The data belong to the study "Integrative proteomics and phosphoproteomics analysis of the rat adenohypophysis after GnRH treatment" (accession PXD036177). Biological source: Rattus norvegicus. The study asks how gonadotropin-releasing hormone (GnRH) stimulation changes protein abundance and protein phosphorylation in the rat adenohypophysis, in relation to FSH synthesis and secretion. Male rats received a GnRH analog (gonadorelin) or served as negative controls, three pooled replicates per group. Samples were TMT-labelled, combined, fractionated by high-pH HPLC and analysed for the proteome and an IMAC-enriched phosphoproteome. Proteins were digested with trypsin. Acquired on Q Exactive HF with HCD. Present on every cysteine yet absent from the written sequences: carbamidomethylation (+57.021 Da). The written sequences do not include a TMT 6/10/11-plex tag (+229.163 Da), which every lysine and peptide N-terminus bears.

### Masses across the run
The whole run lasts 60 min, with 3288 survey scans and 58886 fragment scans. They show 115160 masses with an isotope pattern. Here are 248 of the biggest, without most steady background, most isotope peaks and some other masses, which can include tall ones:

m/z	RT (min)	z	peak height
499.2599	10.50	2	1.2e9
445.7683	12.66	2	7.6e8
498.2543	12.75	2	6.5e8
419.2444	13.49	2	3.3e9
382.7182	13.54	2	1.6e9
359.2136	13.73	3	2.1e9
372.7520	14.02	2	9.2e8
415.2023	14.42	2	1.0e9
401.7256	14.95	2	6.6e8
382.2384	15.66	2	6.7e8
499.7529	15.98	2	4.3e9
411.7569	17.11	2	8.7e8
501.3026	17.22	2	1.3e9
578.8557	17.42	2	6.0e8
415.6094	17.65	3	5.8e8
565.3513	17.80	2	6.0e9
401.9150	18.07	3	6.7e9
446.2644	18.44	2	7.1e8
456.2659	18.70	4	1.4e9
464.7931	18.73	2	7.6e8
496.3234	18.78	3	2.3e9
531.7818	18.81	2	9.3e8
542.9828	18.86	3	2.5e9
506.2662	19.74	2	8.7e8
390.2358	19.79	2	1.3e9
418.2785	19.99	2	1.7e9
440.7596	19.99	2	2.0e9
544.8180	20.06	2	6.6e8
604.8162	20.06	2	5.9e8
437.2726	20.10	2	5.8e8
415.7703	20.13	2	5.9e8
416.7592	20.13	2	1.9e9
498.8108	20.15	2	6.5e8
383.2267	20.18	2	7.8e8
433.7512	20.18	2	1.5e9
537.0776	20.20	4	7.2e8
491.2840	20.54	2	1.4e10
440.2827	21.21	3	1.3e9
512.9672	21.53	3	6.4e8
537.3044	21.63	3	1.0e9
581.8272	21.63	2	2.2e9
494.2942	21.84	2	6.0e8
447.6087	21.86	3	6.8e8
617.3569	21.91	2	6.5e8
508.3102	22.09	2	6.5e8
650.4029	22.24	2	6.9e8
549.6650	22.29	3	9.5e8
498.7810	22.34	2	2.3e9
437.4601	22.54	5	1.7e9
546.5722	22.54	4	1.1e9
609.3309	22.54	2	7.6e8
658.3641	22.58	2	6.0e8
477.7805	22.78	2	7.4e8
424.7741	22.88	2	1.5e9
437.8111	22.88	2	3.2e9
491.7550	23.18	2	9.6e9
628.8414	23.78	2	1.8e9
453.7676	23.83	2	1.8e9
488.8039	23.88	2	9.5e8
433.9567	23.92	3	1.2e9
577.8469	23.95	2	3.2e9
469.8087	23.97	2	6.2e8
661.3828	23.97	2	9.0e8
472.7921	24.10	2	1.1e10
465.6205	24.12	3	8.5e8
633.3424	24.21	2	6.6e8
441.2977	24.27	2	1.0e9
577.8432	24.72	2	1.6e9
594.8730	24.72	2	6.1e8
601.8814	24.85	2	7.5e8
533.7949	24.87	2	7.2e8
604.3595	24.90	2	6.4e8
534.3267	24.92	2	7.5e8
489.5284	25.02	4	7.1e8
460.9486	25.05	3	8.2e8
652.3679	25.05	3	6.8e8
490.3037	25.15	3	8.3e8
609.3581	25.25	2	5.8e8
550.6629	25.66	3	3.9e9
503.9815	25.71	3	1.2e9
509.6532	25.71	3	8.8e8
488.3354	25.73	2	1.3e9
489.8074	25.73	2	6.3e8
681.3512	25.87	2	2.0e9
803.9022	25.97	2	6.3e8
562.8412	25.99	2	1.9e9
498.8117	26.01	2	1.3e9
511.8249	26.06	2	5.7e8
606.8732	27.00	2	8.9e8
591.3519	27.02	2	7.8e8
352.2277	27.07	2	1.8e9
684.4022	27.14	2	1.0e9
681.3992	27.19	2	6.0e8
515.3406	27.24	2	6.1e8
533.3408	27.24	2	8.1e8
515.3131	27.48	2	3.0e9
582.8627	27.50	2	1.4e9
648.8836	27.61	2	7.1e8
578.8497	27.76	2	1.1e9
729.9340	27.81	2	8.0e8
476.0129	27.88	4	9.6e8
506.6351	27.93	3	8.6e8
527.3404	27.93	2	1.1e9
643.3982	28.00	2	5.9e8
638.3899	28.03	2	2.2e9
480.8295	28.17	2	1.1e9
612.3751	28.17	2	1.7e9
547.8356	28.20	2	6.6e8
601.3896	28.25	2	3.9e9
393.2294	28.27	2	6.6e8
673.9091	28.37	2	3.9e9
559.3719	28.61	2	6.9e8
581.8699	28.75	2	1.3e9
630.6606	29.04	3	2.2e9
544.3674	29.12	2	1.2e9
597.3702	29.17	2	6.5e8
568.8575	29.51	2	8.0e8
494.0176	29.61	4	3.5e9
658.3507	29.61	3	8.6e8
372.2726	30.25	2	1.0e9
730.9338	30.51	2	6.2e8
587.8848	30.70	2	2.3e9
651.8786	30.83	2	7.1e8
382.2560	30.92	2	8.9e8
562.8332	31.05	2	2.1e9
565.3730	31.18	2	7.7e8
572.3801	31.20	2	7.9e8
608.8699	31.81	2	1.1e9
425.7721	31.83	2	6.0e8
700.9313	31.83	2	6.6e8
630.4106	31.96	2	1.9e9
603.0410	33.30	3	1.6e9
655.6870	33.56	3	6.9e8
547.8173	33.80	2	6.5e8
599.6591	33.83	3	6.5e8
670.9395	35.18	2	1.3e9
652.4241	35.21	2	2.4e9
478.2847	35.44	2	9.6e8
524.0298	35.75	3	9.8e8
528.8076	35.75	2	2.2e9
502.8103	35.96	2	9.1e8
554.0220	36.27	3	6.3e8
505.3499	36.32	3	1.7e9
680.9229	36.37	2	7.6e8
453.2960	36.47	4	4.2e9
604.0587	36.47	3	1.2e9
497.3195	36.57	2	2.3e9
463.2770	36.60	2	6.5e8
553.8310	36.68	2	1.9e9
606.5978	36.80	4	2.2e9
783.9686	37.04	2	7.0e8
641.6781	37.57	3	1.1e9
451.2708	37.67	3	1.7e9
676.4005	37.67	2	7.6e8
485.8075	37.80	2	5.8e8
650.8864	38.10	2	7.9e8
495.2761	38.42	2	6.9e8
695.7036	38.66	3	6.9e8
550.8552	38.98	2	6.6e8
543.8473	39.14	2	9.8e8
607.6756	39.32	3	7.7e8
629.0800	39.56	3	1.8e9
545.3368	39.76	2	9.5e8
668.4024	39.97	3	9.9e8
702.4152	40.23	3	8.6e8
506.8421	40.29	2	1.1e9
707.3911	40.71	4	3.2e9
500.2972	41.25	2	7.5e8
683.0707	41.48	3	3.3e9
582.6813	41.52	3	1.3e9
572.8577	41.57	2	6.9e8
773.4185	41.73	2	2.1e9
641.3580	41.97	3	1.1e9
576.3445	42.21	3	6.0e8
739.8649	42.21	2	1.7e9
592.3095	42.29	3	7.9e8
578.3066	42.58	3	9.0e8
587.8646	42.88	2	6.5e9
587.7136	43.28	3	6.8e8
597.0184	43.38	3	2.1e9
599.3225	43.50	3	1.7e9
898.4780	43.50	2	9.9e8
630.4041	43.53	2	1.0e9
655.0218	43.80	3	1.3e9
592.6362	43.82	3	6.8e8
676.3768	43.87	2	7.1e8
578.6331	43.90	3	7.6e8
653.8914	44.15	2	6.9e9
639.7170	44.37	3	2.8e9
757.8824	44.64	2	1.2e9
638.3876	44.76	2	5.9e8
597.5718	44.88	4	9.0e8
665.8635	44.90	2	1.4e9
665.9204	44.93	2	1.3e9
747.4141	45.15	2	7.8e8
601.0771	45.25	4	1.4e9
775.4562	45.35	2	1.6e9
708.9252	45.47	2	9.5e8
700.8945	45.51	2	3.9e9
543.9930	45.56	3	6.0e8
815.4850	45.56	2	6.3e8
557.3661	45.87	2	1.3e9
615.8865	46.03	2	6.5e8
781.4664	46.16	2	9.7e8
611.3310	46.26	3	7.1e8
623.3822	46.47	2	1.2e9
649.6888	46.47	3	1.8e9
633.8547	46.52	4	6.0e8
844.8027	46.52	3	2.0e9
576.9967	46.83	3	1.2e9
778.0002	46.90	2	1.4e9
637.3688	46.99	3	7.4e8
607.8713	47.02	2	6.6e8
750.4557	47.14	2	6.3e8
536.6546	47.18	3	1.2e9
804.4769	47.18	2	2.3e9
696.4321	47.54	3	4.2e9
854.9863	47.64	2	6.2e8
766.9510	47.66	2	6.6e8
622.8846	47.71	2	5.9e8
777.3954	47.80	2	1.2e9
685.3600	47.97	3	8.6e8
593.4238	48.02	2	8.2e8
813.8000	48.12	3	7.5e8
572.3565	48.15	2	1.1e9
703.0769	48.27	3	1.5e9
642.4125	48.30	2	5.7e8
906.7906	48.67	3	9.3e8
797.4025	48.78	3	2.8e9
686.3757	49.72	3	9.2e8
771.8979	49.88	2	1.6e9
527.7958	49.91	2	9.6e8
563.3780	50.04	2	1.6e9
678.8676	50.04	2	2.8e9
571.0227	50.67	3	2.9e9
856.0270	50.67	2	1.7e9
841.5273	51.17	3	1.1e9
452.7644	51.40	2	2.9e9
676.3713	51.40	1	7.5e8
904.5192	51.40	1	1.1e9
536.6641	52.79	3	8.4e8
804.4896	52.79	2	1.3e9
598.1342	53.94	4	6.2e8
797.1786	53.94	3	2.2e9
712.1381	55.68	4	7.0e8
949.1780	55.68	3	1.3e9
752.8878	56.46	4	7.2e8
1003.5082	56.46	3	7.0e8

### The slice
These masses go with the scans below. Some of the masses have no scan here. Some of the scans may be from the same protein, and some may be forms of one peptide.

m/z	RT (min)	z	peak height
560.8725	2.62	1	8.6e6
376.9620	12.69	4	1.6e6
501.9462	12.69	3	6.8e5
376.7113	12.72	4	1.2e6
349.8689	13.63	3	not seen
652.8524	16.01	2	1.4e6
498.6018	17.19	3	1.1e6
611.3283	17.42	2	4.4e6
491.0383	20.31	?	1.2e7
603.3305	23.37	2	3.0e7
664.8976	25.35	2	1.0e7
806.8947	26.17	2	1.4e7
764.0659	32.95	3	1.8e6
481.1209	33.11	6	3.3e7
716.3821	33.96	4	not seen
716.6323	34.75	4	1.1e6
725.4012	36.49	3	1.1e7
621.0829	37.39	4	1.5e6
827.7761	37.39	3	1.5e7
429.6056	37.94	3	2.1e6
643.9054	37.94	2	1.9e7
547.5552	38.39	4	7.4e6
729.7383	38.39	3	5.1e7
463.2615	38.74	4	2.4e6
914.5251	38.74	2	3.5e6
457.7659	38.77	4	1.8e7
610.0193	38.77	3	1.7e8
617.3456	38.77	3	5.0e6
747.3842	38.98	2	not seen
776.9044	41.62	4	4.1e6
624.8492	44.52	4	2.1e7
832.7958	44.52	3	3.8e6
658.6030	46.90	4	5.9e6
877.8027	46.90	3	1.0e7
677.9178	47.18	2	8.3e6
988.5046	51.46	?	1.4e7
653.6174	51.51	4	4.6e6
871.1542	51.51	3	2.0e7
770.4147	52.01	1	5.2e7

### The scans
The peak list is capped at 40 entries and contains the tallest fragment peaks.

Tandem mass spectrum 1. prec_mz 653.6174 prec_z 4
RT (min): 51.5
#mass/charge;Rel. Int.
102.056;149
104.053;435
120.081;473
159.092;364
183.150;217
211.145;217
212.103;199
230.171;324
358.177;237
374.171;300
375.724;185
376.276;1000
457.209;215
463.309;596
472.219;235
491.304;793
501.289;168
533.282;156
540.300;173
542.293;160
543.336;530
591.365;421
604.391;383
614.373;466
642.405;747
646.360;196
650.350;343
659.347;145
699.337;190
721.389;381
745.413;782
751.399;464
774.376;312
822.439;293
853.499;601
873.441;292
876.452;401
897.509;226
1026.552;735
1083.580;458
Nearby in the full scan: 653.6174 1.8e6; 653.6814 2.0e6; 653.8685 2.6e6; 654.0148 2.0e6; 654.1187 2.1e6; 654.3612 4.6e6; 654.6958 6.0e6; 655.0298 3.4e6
Plausible peptides:
- VVDVPNPPFDLELTNQLDK: 90%
From: RCG62174, isoform CRA_b (rCG_62174, A6HBE8)
Peak annotations: y1 at 376.276, y2 at 491.304, y3 at 604.391, b3 at 543.336, b4 at 642.405, b6 at 853.499, y16-NH3++ at 1026.552, y17-H2O++ at 1083.580, int(PN) at 212.103, int(PPFD) at 457.209, int(PPFDLE) at 699.337, Imm-E at 102.056, Imm-F at 120.081, whole tag at 230.171
Probable co-eluting peptide: YFLPFELACQSK (3+), giving y2 at 463.309, b2 at 540.300, y3 at 591.365, y4 at 751.399, y5 at 822.439, b5 at 897.509

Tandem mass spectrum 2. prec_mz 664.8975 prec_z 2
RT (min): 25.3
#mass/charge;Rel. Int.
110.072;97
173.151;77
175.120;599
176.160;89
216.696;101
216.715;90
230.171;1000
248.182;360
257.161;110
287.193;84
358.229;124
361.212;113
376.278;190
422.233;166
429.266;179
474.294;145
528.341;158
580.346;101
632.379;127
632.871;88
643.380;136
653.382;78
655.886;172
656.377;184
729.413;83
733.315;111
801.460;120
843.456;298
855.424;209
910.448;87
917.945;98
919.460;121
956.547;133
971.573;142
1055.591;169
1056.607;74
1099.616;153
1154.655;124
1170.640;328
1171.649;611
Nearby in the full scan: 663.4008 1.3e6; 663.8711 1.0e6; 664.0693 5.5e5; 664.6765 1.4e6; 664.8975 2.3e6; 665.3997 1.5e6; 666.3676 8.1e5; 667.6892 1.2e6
Plausible peptides:
- GAAVSNNIVVR: 99%
From: RCG62174, isoform CRA_b (rCG_62174, A6HBE8)
Peak annotations: y1 at 175.120, y7 at 801.460, y9 at 971.573, b1 at 287.193, b2 at 358.229, b3 at 429.266, b4 at 528.341, b6 at 729.413, b7 at 843.456, b8 at 956.547, b9 at 1055.591, b10 at 1154.655, y2-NH3 at 257.161, prec-H2O++ at 655.886, prec-NH3++ at 656.377, whole tag at 230.171

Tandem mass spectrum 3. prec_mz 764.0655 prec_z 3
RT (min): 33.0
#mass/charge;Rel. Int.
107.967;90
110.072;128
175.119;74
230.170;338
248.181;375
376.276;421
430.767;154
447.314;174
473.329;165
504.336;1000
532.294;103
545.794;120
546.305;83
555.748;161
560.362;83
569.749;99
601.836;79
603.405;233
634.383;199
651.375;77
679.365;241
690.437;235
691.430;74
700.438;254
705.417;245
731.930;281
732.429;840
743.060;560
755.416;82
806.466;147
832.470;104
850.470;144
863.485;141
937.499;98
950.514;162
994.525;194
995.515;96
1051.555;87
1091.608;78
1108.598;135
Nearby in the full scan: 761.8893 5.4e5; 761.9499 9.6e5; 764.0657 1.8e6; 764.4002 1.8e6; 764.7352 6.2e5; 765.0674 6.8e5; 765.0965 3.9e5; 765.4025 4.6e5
Plausible peptides:
- FTGVATGSTGSTGSCSVGAK: 99%
From: Tousled-like kinase 1 (Tlk1, A0A096MJL4)
Peak annotations: y1 at 376.276, y2 at 447.314, y3 at 504.336, y4 at 603.405, y5 at 690.437, y6 at 850.470, y7 at 937.499, y8 at 994.525, b4 at 634.383, b5 at 705.417, b6 at 806.466, b7 at 863.485, b8 at 950.514, b9 at 1051.555, b10 at 1108.598, whole tag at 230.170

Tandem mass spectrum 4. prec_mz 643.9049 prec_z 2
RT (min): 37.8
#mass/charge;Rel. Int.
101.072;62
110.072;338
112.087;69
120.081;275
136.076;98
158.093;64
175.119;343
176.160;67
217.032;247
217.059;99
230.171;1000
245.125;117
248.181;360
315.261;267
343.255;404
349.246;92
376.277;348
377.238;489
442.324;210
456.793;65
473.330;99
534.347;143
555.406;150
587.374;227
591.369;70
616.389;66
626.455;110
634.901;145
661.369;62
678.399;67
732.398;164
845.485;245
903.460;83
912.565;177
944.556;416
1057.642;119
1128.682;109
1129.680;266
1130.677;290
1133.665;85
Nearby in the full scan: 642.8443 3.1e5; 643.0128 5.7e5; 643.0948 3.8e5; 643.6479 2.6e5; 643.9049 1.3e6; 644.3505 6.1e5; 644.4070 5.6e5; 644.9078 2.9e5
Plausible peptides:
- IVLASQAISR: 99%
From: Translation initiation factor eIF2B subunit delta (Eif2b4, Q63186)
Peak annotations: y1 at 175.119, y6 at 661.369, y7 at 732.398, y8 at 845.485, y9 at 944.556, b1 at 343.255, b2 at 442.324, b3 at 555.406, b4 at 626.455, b7 at 912.565, y1-NH3 at 158.093, y2-NH3 at 245.125, a1 at 315.261, prec-H2O++ at 634.901, Imm-Q at 101.072, Imm-R-NH3 at 112.087, whole tag at 230.171

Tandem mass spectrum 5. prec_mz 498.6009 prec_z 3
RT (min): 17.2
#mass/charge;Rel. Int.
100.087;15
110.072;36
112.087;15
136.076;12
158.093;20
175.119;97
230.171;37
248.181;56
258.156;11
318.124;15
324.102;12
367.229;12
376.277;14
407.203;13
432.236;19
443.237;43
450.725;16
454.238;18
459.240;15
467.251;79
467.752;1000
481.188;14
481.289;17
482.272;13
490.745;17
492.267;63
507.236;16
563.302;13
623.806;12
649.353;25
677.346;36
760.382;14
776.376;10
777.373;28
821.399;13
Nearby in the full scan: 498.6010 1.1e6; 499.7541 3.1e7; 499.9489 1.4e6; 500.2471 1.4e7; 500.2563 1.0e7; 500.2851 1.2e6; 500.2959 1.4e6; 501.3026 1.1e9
Plausible peptides:
- EMAQRAFQQR: 55%
From: von Willebrand factor A domain-containing protein 8 (Vwa8, A0A0G2K3W1), if the peptide is right
Peak annotations: y1 at 175.119, y5 at 649.353, y7++ at 467.251, y1-NH3 at 158.093, Imm-R-NH3 at 112.087, whole tag at 230.171

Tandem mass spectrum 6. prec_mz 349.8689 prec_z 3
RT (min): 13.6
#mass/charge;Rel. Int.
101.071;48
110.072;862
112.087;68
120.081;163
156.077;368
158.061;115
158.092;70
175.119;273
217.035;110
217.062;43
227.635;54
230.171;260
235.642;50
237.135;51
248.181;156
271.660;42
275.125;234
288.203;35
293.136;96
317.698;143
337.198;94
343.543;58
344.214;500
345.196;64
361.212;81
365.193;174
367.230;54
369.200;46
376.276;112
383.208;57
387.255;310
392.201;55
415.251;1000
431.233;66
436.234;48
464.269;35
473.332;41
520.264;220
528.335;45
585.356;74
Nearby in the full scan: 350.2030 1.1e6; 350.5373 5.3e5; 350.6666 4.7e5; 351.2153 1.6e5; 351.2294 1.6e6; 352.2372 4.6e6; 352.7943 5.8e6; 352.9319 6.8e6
Plausible peptides:
- NALGAVHH: 99%
From: RCG62174, isoform CRA_b (rCG_62174, A6HBE8)
Peak annotations: y1 at 156.077, y2 at 293.136, y3 at 392.201, y5 at 520.264, b1 at 344.214, b2 at 415.251, b3 at 528.335, b4 at 585.356, y2-H2O at 275.125, a2 at 387.255, int(VH) at 237.135, int(GAVH) at 365.193, Imm-H at 110.072, whole tag at 230.171

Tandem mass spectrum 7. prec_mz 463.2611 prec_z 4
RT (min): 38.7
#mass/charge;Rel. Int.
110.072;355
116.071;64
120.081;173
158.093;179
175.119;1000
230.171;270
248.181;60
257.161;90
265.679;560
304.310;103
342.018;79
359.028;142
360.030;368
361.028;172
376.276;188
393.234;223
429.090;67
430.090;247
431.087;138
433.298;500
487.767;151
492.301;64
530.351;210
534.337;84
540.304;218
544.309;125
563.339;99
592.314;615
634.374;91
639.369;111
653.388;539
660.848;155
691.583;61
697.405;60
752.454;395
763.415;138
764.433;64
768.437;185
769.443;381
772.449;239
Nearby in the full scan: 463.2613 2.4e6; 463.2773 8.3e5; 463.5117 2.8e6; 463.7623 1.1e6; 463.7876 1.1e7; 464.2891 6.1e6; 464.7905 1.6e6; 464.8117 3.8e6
Plausible peptides:
- YVAAELGLDHPGK + a sodium ion in place of a proton (+21.982 Da) (site open): 90%
From: Uridine phosphorylase (Upp1, Q499V1)
Peak annotations: y1 at 376.276, y2 at 433.298, y3 at 530.351, y3++ at 265.679, y7++ at 487.767, y8++ at 544.309, b1 at 393.234, b2 at 492.301, b3 at 563.339, b4 at 634.374, b5 at 763.415, b10++ at 660.848, Imm-H at 110.072, whole tag at 230.171

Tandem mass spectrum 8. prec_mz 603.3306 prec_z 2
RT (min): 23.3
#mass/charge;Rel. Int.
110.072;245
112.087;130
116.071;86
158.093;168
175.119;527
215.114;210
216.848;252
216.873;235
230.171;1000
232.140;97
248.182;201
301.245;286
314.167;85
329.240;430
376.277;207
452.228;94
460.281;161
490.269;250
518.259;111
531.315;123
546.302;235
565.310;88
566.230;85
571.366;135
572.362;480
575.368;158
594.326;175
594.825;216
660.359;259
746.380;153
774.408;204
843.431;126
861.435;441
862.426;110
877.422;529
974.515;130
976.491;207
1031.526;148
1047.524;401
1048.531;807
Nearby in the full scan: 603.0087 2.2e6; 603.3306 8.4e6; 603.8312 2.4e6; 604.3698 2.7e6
Plausible peptides:
- VMAENSIGR: 99%
From: RCG62174, isoform CRA_b (rCG_62174, A6HBE8)
Peak annotations: y1 at 175.119, y2 at 232.140, y5 at 546.302, y7 at 746.380, y8 at 877.422, b1 at 329.240, b2 at 460.281, b3 at 531.315, b4 at 660.359, b5 at 774.408, b6 at 861.435, b7 at 974.515, b8 at 1031.526, y1-NH3 at 158.093, y2-NH3 at 215.114, b6-H2O at 843.431, a1 at 301.245, prec-H2O++ at 594.326, prec-NH3++ at 594.825, Imm-R-NH3 at 112.087, whole tag at 230.171

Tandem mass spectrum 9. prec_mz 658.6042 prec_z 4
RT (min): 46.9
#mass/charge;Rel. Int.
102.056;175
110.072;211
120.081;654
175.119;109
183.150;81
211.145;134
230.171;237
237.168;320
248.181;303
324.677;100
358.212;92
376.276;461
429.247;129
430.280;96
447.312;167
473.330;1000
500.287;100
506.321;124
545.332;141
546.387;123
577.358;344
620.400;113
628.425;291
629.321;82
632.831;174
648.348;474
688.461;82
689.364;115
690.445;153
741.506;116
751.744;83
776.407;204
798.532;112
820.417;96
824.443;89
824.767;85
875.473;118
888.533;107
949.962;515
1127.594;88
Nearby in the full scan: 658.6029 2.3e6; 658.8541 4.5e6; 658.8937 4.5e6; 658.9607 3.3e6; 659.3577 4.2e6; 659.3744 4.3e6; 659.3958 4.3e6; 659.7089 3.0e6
Plausible peptides:
- SLPQTGNEAHLFDSGDIFPK: 90%
From: WASH complex subunit 2 (Washc2, Q80X08)
Peak annotations: y1 at 376.276, y2 at 473.330, y2++ at 237.168, y3 at 620.400, b2 at 430.280, b9 at 1127.594, b10++ at 632.831, b11++ at 689.364, b13++ at 820.417, b16++ at 949.962, int(LP-CO) at 183.150, int(LP) at 211.145, int(IFP) at 358.212, Imm-E at 102.056, Imm-H at 110.072, Imm-F at 120.081, whole tag at 230.171

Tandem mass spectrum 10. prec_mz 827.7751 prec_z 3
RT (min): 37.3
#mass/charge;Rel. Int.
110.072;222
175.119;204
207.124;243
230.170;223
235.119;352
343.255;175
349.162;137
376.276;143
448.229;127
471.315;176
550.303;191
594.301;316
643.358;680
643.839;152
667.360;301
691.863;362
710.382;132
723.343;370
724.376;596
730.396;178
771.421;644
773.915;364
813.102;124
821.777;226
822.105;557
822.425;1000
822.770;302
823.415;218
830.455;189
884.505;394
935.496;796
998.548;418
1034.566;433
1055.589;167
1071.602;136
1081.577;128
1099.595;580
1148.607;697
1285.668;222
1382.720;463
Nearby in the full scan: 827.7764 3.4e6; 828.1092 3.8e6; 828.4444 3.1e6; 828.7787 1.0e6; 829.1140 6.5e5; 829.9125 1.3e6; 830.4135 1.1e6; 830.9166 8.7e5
Plausible peptides:
- LQGDQINTPHNVLVEYQQR: 99%
From: Uridine phosphorylase (Upp1, Q499V1)
Peak annotations: y1 at 175.119, y4 at 594.301, y5 at 723.343, y7 at 935.496, y8 at 1034.566, y9 at 1148.607, y10 at 1285.668, y11 at 1382.720, y11++ at 691.863, b1 at 343.255, b2 at 471.315, b4 at 643.358, b5 at 771.421, b6 at 884.505, b7 at 998.548, b8 at 1099.595, b10++ at 667.360, b11++ at 724.376, b12++ at 773.915, b13++ at 830.455, b8-H2O at 1081.577, a8 at 1071.602, prec-H2O+++ at 821.777, prec-NH3+++ at 822.105, int(PH-CO) at 207.124, int(PH) at 235.119, int(PHN) at 349.162, int(PHNV) at 448.229, Imm-H at 110.072, whole tag at 230.170

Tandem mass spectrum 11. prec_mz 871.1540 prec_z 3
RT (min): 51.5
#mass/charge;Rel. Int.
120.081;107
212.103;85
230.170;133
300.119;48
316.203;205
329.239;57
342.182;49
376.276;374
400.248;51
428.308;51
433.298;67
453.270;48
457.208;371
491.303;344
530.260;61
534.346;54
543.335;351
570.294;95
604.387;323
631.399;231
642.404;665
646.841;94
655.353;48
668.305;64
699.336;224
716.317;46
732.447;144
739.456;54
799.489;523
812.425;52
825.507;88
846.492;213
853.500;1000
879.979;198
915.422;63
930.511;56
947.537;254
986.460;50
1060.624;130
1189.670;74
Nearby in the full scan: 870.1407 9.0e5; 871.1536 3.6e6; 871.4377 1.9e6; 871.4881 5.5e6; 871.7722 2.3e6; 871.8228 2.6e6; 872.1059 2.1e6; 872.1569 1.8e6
Same neutral mass as scan 1, in a different charge state and at about the same time. Shared peaks include that scan's b3, b4, b6, y1, y2 and y3.
Plausible peptides:
- VVDVPNPPFDLELTNQLDK: 99%
From: RCG62174, isoform CRA_b (rCG_62174, A6HBE8)
Peak annotations: y1 at 376.276, y2 at 491.303, y3 at 604.387, y4 at 732.447, y5 at 846.492, y6 at 947.537, y7 at 1060.624, y8 at 1189.670, y13++ at 879.979, b1 at 329.239, b2 at 428.308, b3 at 543.335, b4 at 642.404, b5 at 739.456, b6 at 853.500, y6-NH3 at 930.511, a6 at 825.507, int(PN) at 212.103, int(PPF) at 342.182, int(PPFD) at 457.208, int(PPFDL) at 570.294, int(PNPPFD) at 668.305, int(PPFDLE) at 699.336, Imm-F at 120.081, whole tag at 230.170

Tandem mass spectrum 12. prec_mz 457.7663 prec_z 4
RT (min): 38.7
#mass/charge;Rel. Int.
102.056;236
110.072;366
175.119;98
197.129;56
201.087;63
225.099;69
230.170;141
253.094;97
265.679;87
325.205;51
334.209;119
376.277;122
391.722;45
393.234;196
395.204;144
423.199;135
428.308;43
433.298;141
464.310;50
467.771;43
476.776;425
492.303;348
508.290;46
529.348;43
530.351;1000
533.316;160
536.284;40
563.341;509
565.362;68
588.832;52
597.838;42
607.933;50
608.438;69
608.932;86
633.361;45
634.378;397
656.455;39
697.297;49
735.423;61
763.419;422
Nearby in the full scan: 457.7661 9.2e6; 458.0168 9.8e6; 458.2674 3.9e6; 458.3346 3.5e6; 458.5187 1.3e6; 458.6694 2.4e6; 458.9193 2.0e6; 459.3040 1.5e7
Compared with scan 7, the neutral mass is about 21.98 Da lighter. The peaks in common include scan 7's b2, b3, b4, b5, y1, y2, y3 and y3++. Moved by the same mass, divided by the ion's charge: scan 7's y7++ to 476.776, y8++ to 533.316.
Plausible peptides:
- YVAAELGLDHPGK: 99%
From: Uridine phosphorylase (Upp1, Q499V1)
Peak annotations: y1 at 376.277, y2 at 433.298, y3 at 530.351, y3++ at 265.679, y4++ at 334.209, y5++ at 391.722, y7++ at 476.776, y8++ at 533.316, y9++ at 597.838, y10++ at 633.361, b1 at 393.234, b2 at 492.303, b3 at 563.341, b4 at 634.378, b5 at 763.419, y7-H2O++ at 467.771, y9-H2O++ at 588.832, a2 at 464.310, a5 at 735.423, int(AE) at 201.087, int(DH-CO) at 225.099, int(DH) at 253.094, int(GLDH) at 423.199, Imm-E at 102.056, Imm-H at 110.072, whole tag at 230.170

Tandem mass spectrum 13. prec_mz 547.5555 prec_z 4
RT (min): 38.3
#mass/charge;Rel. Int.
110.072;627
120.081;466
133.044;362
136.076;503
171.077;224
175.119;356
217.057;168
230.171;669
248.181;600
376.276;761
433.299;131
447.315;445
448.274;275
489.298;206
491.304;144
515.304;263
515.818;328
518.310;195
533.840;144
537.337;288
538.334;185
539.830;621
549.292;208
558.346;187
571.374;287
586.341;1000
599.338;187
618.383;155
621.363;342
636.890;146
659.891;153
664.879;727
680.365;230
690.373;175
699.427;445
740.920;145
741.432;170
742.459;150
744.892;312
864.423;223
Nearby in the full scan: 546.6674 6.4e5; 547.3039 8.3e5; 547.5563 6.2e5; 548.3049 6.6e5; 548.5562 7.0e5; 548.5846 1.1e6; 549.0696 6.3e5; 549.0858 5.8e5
Plausible peptides:
- LDGALCSYTEKDK: 99%
From: Uridine phosphorylase (Upp1, Q499V1)
Peak annotations: y1 at 376.276, y2 at 491.304, y5++ at 539.830, y6++ at 621.363, y7++ at 664.879, y8++ at 744.892, b3 at 515.304, b4 at 586.341, b5 at 699.427, a4 at 558.346, Imm-C(cam) at 133.044, Imm-Y at 136.076, whole tag at 230.171

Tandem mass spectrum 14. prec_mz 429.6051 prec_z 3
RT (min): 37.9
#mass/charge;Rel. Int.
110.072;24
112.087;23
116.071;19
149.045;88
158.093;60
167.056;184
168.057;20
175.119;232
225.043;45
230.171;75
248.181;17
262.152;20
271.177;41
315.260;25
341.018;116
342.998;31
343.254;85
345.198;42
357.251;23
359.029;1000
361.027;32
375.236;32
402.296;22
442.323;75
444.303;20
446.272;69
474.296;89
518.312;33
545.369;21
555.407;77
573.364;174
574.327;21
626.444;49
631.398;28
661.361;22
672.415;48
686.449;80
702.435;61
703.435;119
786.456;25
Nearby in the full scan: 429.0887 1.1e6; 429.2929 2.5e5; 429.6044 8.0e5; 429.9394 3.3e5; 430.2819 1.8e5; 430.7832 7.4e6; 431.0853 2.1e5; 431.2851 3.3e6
Same neutral mass as scan 4, in a different charge state and at about the same time. The peaks in common include scan 4's b1, b2, b3, b4, y1 and y6.
Plausible peptides:
- IVLASQAISR: 99%
From: Translation initiation factor eIF2B subunit delta (Eif2b4, Q63186)
Peak annotations: y1 at 175.119, y2 at 262.152, y3 at 375.236, y4 at 446.272, y5 at 574.327, y6 at 661.361, b1 at 343.254, b2 at 442.323, b3 at 555.407, b4 at 626.444, y1-NH3 at 158.093, a1 at 315.260, Imm-R-NH3 at 112.087, whole tag at 230.171

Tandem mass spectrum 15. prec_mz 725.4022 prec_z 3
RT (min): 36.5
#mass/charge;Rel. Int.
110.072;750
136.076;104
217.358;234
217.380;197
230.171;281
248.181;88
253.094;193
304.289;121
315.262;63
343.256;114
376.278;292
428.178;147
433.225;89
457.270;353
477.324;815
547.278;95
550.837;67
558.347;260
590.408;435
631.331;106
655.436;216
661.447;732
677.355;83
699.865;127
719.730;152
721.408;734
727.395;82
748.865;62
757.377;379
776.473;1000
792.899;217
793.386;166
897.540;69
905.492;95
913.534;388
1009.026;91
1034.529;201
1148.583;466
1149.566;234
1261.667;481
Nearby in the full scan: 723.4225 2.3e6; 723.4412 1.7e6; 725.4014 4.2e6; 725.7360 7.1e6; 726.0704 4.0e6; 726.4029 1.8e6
Plausible peptides:
- LSQYPSENLHDAITK: 99%
From: von Willebrand factor A domain-containing protein 8 (Vwa8, A0A0G2K3W1)
Peak annotations: y1 at 376.278, y2 at 477.324, y3 at 590.408, y4 at 661.447, y5 at 776.473, y6 at 913.534, y6++ at 457.270, y11++ at 727.395, b1 at 343.256, b3 at 558.347, b4 at 721.408, b6 at 905.492, b7 at 1034.529, b8 at 1148.583, b9 at 1261.667, b10++ at 699.865, b11++ at 757.377, b12++ at 792.899, b11-NH3++ at 748.865, a1 at 315.262, prec-NH3+++ at 719.730, int(HD) at 253.094, int(PSEN) at 428.178, Imm-H at 110.072, Imm-Y at 136.076, whole tag at 230.171

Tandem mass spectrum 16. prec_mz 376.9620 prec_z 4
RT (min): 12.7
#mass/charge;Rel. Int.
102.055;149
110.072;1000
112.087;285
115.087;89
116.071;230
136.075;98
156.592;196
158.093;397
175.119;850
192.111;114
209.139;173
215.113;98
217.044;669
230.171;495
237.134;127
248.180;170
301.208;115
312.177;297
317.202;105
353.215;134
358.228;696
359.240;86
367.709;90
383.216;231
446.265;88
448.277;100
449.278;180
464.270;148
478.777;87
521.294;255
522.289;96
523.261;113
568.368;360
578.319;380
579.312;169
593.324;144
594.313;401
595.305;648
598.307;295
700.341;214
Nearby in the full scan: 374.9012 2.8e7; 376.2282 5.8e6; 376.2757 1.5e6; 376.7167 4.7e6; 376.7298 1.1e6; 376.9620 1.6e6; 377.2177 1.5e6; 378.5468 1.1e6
Plausible peptides:
- QPLHVSTEAHR isolated at M+1: 99%
From: Protein TANC1 (Tanc1, Q6F6B3)
Peak annotations: y1 at 175.119, y2 at 312.177, y2++ at 156.592, y3 at 383.216, y3++ at 192.111, y6 at 700.341, b1 at 358.228, b3 at 568.368, b4++ at 353.215, b6++ at 446.265, y1-NH3 at 158.093, y5-H2O at 595.305, int(HV-CO) at 209.139, int(HV) at 237.134, Imm-E at 102.055, Imm-H at 110.072, Imm-R-NH3 at 112.087, whole tag at 230.171

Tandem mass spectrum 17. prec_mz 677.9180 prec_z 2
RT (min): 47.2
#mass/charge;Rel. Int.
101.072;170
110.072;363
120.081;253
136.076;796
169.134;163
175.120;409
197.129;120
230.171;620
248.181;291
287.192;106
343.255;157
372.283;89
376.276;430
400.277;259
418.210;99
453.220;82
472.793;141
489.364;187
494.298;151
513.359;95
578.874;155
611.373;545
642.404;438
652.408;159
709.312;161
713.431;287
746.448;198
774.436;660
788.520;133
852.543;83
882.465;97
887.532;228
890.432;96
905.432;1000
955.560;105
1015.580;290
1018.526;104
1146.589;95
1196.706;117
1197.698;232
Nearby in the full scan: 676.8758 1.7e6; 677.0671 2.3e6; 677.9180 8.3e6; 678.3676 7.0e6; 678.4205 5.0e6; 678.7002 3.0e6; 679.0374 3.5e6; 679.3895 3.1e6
Plausible peptides:
- GILEPLTNLR: 99%
From: Protein TANC1 (Tanc1, Q6F6B3)
Peak annotations: y1 at 175.120, y6 at 713.431, y8 at 955.560, b1 at 287.192, b2 at 400.277, b3 at 513.359, b4 at 642.404, b6 at 852.543, a2 at 372.283, whole tag at 230.171

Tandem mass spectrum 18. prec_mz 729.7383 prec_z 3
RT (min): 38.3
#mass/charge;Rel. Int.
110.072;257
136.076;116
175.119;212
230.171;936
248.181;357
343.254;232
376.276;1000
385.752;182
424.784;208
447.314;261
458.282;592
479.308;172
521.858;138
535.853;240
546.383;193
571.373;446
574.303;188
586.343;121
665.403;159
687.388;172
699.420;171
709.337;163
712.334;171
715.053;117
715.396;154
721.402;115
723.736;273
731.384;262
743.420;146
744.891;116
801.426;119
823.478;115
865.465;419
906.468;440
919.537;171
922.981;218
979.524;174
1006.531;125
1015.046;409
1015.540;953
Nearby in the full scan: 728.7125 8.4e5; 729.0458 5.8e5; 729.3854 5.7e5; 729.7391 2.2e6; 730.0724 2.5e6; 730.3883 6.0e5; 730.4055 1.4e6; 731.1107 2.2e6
Same neutral mass as scan 13, in a different charge state and at about the same time. The peaks in common include scan 13's b4, b5, y1 and y8++.
Plausible peptides:
- LDGALCSYTEKDK: 99%
From: Uridine phosphorylase (Upp1, Q499V1)
Peak annotations: y1 at 376.276, y3++ at 424.784, y8++ at 744.891, y9++ at 801.426, y11++ at 865.465, y12++ at 922.981, b1 at 343.254, b2 at 458.282, b4 at 586.343, b5 at 699.420, b12++ at 906.468, prec-H2O+++ at 723.736, Imm-Y at 136.076, whole tag at 230.171

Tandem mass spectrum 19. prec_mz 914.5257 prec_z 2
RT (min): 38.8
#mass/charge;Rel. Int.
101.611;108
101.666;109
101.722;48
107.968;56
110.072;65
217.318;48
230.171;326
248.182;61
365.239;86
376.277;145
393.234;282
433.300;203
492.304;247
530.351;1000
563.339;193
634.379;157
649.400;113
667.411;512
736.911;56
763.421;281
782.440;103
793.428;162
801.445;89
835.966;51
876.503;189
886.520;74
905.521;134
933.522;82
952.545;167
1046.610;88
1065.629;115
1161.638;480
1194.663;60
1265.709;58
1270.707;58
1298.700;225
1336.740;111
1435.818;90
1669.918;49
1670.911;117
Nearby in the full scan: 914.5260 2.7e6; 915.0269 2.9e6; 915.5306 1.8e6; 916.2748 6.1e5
The same neutral mass as scan 12, in a different charge state and at about the same time. Recurring here: that scan's b1, b2, b3, b4, b5, y1, y2 and y3.
Plausible peptides:
- YVAAELGLDHPGK: 99%
From: Uridine phosphorylase (Upp1, Q499V1)
Peak annotations: y1 at 376.277, y2 at 433.300, y3 at 530.351, y4 at 667.411, y5 at 782.440, y7 at 952.545, y8 at 1065.629, y9 at 1194.663, y10 at 1265.709, y11 at 1336.740, y12 at 1435.818, b1 at 393.234, b2 at 492.304, b3 at 563.339, b4 at 634.379, b5 at 763.421, b6 at 876.503, b7 at 933.522, b8 at 1046.610, b9 at 1161.638, b10 at 1298.700, y4-H2O at 649.400, a1 at 365.239, a10 at 1270.707, prec-H2O++ at 905.521, Imm-H at 110.072, whole tag at 230.171

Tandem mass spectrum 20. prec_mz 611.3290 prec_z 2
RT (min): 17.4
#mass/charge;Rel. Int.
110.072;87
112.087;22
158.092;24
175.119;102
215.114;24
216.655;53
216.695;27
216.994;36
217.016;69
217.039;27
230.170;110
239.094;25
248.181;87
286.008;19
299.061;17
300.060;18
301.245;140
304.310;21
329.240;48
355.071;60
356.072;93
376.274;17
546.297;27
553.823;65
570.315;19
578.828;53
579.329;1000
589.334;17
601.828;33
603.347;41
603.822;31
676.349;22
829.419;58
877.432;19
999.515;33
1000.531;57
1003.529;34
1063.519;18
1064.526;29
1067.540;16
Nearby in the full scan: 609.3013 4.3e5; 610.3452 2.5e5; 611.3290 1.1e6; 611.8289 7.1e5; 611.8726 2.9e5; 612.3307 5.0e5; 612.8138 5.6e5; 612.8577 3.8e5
Compared with scan 8, the neutral mass is about 16.00 Da heavier. Shared peaks include scan 8's b1, y1 and y5. Moved by the same mass: that scan's b4 to 676.349, b6 to 877.432.
Plausible peptides:
- VM[Oxidation]AENSIGR: 99%
From: RCG62174, isoform CRA_b (rCG_62174, A6HBE8)
Peak annotations: y1 at 175.119, y5 at 546.297, b1 at 329.240, b4 at 676.349, b6 at 877.432, y1-NH3 at 158.092, y2-NH3 at 215.114, y8-CH4SO at 829.419, a1 at 301.245, prec-CH4SO++ at 579.329, Imm-R-NH3 at 112.087, whole tag at 230.170

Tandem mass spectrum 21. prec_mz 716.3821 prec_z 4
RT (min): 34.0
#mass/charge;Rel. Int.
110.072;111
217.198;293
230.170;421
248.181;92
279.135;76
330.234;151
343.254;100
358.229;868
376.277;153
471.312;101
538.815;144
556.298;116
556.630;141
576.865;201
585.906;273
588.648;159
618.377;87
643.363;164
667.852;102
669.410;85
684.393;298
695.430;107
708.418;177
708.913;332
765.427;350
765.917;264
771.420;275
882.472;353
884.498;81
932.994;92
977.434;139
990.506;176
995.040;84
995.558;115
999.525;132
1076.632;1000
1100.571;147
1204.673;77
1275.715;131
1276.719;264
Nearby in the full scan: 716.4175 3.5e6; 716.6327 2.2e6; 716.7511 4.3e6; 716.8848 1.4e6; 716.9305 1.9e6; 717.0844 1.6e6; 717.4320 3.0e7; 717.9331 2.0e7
Compared with scan 10, this peptide measures about 381.20 Da heavier. Shared peaks include scan 10's b1, b2, b4, b5 and b6. Shifted by that mass, divided by the ion's charge: that scan's y11++ to 882.472 (y14++ here).
Plausible peptides:
- LQGDQINTPHNVLVEYQQRPQR: 90%
From: Uridine phosphorylase (Upp1, Q499V1)
Peak annotations: y5 at 684.393, y13+++ at 556.298, y14++ at 882.472, y14+++ at 588.648, y15++ at 932.994, b1 at 343.254, b2 at 471.312, b4 at 643.363, b5 at 771.420, b6 at 884.498, Imm-H at 110.072, whole tag at 230.170, y13+++ 13C at 556.630

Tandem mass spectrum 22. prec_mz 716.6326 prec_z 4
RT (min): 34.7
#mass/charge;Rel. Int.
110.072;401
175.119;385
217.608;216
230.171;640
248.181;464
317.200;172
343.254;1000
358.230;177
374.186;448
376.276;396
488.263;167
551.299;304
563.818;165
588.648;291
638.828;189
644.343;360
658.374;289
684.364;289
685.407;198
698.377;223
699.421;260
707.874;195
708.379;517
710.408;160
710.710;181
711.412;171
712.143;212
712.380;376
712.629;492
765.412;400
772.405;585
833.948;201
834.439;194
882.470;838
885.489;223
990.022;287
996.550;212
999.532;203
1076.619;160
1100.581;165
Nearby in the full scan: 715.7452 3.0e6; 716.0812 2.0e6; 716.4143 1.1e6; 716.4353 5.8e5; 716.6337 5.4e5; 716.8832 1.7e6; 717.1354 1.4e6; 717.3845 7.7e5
Against scan 21, this peptide measures about 1.00 Da heavier. Recurring here: that scan's b1, y14++ and y14+++. Shifted by that mass: scan 21's b5 to 772.405, b6 to 885.489.
Plausible peptides:
- LQ[Deamidated]GDQINTPHNVLVEYQQRPQR: 95%
From: Uridine phosphorylase (Upp1, Q499V1)
Peak annotations: y1 at 175.119, y7++ at 488.263, y12++ at 765.412, y13++ at 833.948, y14++ at 882.470, y14+++ at 588.648, y16++ at 990.022, b1 at 343.254, b4 at 644.343, b5 at 772.405, b6 at 885.489, b7 at 999.532, b8 at 1100.581, prec-NH3++++ at 712.380, Imm-H at 110.072, whole tag at 230.171, prec-NH3++++ 13C at 712.629

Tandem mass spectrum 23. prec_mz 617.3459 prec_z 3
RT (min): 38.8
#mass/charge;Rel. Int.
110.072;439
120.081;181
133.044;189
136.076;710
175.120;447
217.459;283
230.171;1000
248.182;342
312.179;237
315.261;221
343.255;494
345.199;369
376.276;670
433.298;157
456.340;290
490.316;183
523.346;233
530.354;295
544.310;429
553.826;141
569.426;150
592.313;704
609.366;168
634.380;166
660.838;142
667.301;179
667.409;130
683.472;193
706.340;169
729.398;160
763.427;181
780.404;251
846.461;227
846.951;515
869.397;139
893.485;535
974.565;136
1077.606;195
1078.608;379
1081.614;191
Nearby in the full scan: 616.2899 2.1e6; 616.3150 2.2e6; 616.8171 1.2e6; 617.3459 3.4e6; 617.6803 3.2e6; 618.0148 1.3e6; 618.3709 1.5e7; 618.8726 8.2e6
Same neutral mass as scan 7, at another charge and at about the same time. Recurring here: scan 7's b4, b5, b10++, y1, y2, y3 and y8++.
Plausible peptides:
- YVAAELGLDHPGK plus a sodium ion in place of a proton (+21.982 Da), site not determined: 90%
From: Uridine phosphorylase (Upp1, Q499V1)
Peak annotations: y1 at 376.276, y2 at 433.298, y3 at 530.354, y4 at 667.409, y8++ at 544.310, y12++ at 729.398, b4 at 634.380, b5 at 763.427, b10++ at 660.838, Imm-H at 110.072, Imm-Y at 136.076, whole tag at 230.171

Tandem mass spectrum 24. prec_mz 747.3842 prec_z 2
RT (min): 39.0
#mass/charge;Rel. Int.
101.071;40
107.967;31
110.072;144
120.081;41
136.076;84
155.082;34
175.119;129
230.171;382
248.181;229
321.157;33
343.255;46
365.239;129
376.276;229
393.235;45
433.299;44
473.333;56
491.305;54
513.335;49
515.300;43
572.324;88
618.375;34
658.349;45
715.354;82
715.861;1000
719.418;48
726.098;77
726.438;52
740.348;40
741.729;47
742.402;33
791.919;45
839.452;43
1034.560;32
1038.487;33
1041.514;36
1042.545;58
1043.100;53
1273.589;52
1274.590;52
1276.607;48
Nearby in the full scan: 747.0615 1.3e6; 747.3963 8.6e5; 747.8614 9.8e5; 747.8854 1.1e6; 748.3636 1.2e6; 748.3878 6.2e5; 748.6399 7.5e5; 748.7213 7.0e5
Plausible peptides: not identified

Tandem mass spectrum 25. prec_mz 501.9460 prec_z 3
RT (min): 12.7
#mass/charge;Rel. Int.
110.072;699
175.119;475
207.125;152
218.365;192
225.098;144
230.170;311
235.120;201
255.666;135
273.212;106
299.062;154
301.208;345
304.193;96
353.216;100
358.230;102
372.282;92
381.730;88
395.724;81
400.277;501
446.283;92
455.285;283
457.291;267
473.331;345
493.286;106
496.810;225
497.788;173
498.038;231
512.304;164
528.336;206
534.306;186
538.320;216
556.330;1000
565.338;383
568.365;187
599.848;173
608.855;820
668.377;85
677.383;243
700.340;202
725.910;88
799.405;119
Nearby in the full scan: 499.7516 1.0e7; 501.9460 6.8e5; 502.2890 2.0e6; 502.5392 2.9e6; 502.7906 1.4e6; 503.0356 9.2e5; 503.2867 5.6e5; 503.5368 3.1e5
Plausible peptides:
- QPLHVSTEAHR: 99%
From: Protein TANC1 (Tanc1, Q6F6B3)
Peak annotations: y1 at 175.119, y6 at 700.340, y7 at 799.405, b1 at 358.230, b2 at 455.285, b3 at 568.365, b4++ at 353.216, int(PLHVS) at 534.306, Imm-H at 110.072, whole tag at 230.170

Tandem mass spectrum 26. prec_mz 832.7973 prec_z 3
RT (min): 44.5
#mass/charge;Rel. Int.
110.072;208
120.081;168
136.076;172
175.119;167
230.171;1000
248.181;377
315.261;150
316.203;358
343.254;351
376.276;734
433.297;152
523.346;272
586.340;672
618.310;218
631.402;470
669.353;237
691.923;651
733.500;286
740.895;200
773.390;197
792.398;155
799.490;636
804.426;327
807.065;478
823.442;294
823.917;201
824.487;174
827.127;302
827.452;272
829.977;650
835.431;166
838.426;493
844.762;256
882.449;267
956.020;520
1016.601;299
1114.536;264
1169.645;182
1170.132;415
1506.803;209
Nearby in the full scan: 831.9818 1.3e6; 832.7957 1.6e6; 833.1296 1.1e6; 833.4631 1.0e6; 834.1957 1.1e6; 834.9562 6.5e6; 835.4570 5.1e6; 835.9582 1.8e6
Plausible peptides:
- LQDHDFEPLRPGEPIFK: 99%
From: N-acyl-aromatic-L-amino acid amidohydrolase (carboxylate-forming) (Acy3, Q5M876)
Peak annotations: y1 at 376.276, y2 at 523.346, y7 at 1016.601, y10++ at 691.923, y12++ at 829.977, y14++ at 956.020, b1 at 343.254, b3 at 586.340, b5 at 838.426, b7 at 1114.536, b10++ at 740.895, b13++ at 882.449, a1 at 315.261, Imm-H at 110.072, Imm-F at 120.081, whole tag at 230.171

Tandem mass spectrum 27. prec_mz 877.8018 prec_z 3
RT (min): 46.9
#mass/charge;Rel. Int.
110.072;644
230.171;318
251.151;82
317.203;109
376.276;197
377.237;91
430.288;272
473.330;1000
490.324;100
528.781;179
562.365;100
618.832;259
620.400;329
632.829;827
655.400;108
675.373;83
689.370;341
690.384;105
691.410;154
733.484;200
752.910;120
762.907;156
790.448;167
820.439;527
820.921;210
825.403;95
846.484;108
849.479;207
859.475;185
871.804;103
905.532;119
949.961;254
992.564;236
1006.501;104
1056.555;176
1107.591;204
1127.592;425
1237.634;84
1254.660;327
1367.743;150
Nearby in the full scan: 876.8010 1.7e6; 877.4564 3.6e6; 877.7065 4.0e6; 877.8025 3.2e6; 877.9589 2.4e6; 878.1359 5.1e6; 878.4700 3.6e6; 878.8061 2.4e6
The same neutral mass as scan 9, in a different charge state and at about the same time. Recurring here: that scan's b2, b9, b10++, b11++, b16++, y1, y2 and y3.
Plausible peptides:
- SLPQTGNEAHLFDSGDIFPK: 99%
From: WASH complex subunit 2 (Washc2, Q80X08)
Peak annotations: y1 at 376.276, y2 at 473.330, y3 at 620.400, y4 at 733.484, y6 at 905.532, y7 at 992.564, y8 at 1107.591, y9 at 1254.660, y10 at 1367.743, y11++ at 752.910, b1 at 317.203, b2 at 430.288, b4 at 655.400, b8 at 1056.555, b9 at 1127.592, b10++ at 632.829, b11++ at 689.370, b12++ at 762.907, b16++ at 949.961, b17++ at 1006.501, y9-NH3 at 1237.634, y9-H2O++ at 618.832, y10-H2O++ at 675.373, prec-H2O+++ at 871.804, int(HL) at 251.151, Imm-H at 110.072, whole tag at 230.171

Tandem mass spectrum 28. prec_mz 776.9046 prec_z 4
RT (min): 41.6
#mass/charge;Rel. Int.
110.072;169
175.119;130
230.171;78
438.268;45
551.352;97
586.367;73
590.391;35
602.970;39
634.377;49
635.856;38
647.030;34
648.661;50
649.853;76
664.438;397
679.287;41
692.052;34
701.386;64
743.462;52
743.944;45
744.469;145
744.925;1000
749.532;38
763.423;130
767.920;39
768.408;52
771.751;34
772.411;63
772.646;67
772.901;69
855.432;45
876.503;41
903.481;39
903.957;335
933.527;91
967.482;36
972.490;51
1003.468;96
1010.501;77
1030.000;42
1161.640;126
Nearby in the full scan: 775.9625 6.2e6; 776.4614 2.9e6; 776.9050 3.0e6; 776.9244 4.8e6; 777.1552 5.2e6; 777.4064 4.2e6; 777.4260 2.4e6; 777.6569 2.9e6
Compared with scan 19, the neutral mass is about 1276.55 Da heavier. Recurring here: scan 19's b4, b5, b6, b7 and b9.
Plausible peptides:
- YVAAELGLDHPGKEYPNICAGTDR: 99%
From: Uridine phosphorylase (Upp1, Q499V1)
Peak annotations: y1 at 175.119, y6 at 679.287, y9 at 1003.468, y13++ at 855.432, y14++ at 903.957, y14+++ at 602.970, y15++ at 972.490, y15+++ at 648.661, y16++ at 1030.000, b4 at 634.377, b5 at 763.423, b6 at 876.503, b7 at 933.527, b9 at 1161.640, b10++ at 649.853, b14+++ at 647.030, b15+++ at 701.386, b17+++ at 771.751, prec-NH3++++ at 772.646, Imm-H at 110.072, whole tag at 230.171, prec-NH3++++ 13C at 772.901

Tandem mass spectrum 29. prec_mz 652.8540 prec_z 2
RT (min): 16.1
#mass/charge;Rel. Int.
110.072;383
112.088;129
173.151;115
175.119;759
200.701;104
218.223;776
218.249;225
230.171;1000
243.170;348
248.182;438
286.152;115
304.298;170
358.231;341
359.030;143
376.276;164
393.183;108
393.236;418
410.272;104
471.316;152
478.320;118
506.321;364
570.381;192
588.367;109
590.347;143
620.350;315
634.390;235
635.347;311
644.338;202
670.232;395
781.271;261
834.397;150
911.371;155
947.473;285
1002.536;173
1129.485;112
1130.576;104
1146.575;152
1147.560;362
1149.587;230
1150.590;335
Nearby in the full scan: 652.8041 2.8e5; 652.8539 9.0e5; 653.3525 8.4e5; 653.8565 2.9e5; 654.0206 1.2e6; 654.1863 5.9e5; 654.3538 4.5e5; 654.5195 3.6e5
Plausible peptides:
- QLVSNCAQR: 75%
From: G protein-coupled receptor kinase 6 (Grk6, P97711), if the peptide is right
Peak annotations: y1 at 175.119, y7 at 834.397, y8 at 947.473, b1 at 358.231, b2 at 471.316, b3 at 570.381, b7 at 1002.536, b8 at 1130.576, y2-NH3 at 286.152, prec-NH3++ at 644.338, Imm-R-NH3 at 112.088, whole tag at 230.171

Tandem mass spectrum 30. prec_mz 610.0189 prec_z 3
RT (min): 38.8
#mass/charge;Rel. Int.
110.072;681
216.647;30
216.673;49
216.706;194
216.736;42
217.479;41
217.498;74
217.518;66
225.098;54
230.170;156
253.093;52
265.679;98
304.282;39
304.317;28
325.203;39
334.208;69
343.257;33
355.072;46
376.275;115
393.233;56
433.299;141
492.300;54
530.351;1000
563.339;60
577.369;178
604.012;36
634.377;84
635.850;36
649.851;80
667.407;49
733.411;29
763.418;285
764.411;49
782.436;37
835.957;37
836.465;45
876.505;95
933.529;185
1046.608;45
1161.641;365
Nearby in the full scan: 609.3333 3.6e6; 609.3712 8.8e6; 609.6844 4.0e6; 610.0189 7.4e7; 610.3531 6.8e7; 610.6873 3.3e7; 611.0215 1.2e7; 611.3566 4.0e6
The same neutral mass as scan 12, at another charge and at about the same time. Shared peaks include that scan's b3, b4, b5, y1, y2, y3, y3++ and y4++.
Plausible peptides:
- YVAAELGLDHPGK: 99%
From: Uridine phosphorylase (Upp1, Q499V1)
Peak annotations: y1 at 376.275, y2 at 433.299, y3 at 530.351, y3++ at 265.679, y4 at 667.407, y4++ at 334.208, y5 at 782.436, b1 at 393.233, b2 at 492.300, b3 at 563.339, b4 at 634.377, b5 at 763.418, b6 at 876.505, b7 at 933.529, b8 at 1046.608, b9 at 1161.641, b10++ at 649.851, prec-H2O+++ at 604.012, int(DH-CO) at 225.098, int(DH) at 253.093, Imm-H at 110.072, whole tag at 230.170

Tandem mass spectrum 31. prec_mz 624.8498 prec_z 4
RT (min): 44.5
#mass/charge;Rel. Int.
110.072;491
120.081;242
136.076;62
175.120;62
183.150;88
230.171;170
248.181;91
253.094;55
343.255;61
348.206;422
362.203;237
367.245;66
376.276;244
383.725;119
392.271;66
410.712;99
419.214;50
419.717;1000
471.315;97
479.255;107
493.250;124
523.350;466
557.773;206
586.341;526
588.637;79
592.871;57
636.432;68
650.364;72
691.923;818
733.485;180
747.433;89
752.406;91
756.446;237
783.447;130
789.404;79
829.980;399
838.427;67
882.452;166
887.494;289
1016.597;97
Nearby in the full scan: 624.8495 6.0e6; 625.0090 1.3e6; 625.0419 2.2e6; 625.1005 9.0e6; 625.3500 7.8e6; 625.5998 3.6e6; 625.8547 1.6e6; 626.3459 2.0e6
The same neutral mass as scan 26, at another charge and at about the same time. The peaks in common include scan 26's b3, b5, b13++, y1, y2, y7, y10++ and y12++.
Plausible peptides:
- LQDHDFEPLRPGEPIFK: 99%
From: N-acyl-aromatic-L-amino acid amidohydrolase (carboxylate-forming) (Acy3, Q5M876)
Peak annotations: y1 at 376.276, y2 at 523.350, y3 at 636.432, y4 at 733.485, y4++ at 367.245, y7 at 1016.597, y10++ at 691.923, y11++ at 756.446, y12++ at 829.980, y13++ at 887.494, b1 at 343.255, b2 at 471.315, b3 at 586.341, b4++ at 362.203, b5 at 838.427, b5++ at 419.717, b6++ at 493.250, b7++ at 557.773, b13++ at 882.452, b13+++ at 588.637, y11-H2O++ at 747.433, b5-H2O++ at 410.712, int(DH) at 253.094, int(PLRPGE) at 650.364, Imm-H at 110.072, Imm-F at 120.081, whole tag at 230.171

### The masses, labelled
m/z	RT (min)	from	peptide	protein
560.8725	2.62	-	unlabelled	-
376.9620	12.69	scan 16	QPLHVSTEAHR isolated at M+1	Tanc1
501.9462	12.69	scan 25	QPLHVSTEAHR	Tanc1
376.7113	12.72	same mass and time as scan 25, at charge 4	QPLHVSTEAHR	Tanc1
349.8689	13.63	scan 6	NALGAVHH	RCG62174, isoform CRA_b (A6HBE8)
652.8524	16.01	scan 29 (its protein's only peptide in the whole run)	QLVSNCAQR (uncertain)	Grk6, if the peptide is right (rests on one peptide)
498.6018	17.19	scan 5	EMAQRAFQQR (uncertain)	Vwa8, if the peptide is right
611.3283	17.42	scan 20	VM[Oxidation]AENSIGR	RCG62174, isoform CRA_b (A6HBE8)
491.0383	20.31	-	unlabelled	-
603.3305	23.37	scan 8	VMAENSIGR	RCG62174, isoform CRA_b (A6HBE8)
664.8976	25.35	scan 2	GAAVSNNIVVR	RCG62174, isoform CRA_b (A6HBE8)
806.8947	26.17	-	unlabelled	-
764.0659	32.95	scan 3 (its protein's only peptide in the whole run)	FTGVATGSTGSTGSCSVGAK	Tlk1 (rests on one peptide)
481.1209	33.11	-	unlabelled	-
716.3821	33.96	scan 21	LQGDQINTPHNVLVEYQQRPQR	Upp1
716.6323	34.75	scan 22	LQ[Deamidated]GDQINTPHNVLVEYQQRPQR	Upp1
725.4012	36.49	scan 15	LSQYPSENLHDAITK	Vwa8
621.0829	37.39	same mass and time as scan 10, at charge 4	LQGDQINTPHNVLVEYQQR	Upp1
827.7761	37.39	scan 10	LQGDQINTPHNVLVEYQQR	Upp1
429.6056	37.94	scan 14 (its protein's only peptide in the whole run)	IVLASQAISR	Eif2b4 (rests on one peptide)
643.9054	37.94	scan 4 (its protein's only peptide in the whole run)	IVLASQAISR	Eif2b4 (rests on one peptide)
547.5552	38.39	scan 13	LDGALCSYTEKDK	Upp1
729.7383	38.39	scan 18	LDGALCSYTEKDK	Upp1
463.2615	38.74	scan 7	YVAAELGLDHPGK with a sodium ion in place of a proton (+21.982 Da); the site is not settled	Upp1
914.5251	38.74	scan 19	YVAAELGLDHPGK	Upp1
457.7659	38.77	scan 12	YVAAELGLDHPGK	Upp1
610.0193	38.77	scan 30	YVAAELGLDHPGK	Upp1
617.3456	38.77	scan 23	YVAAELGLDHPGK and a sodium ion in place of a proton (+21.982 Da), position not fixed by the fragments	Upp1
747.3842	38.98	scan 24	unlabelled	-
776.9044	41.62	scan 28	YVAAELGLDHPGKEYPNICAGTDR	Upp1
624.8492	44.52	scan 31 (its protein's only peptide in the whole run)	LQDHDFEPLRPGEPIFK	Acy3 (rests on one peptide)
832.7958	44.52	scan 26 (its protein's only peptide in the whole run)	LQDHDFEPLRPGEPIFK	Acy3 (rests on one peptide)
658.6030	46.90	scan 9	SLPQTGNEAHLFDSGDIFPK	Washc2
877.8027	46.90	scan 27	SLPQTGNEAHLFDSGDIFPK	Washc2
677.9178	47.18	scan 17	GILEPLTNLR	Tanc1
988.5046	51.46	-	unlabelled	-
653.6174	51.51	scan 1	VVDVPNPPFDLELTNQLDK	RCG62174, isoform CRA_b (A6HBE8)
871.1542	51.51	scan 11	VVDVPNPPFDLELTNQLDK	RCG62174, isoform CRA_b (A6HBE8)
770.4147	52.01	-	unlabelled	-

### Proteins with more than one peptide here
- Scans 1, 2, 6, 8, 11 and 20: 4 peptides of RCG62174, isoform CRA_b (rCG_62174, A6HBE8). These scans cover residues 124-134, 297-304, 586-604 and 664-672 of its 1250 residues.
- Scans 7, 10, 12, 13, 18, 19, 21, 22, 23, 28 and 30: 5 peptides of Uridine phosphorylase (Upp1, Q499V1). These scans cover residues 73-96, 222-234 and 278-299 of its 312 residues.
- Scans 16, 17 and 25: 2 peptides of Protein TANC1 (Tanc1, Q6F6B3). These scans cover residues 558-567 and 1822-1832 of its 1849 residues.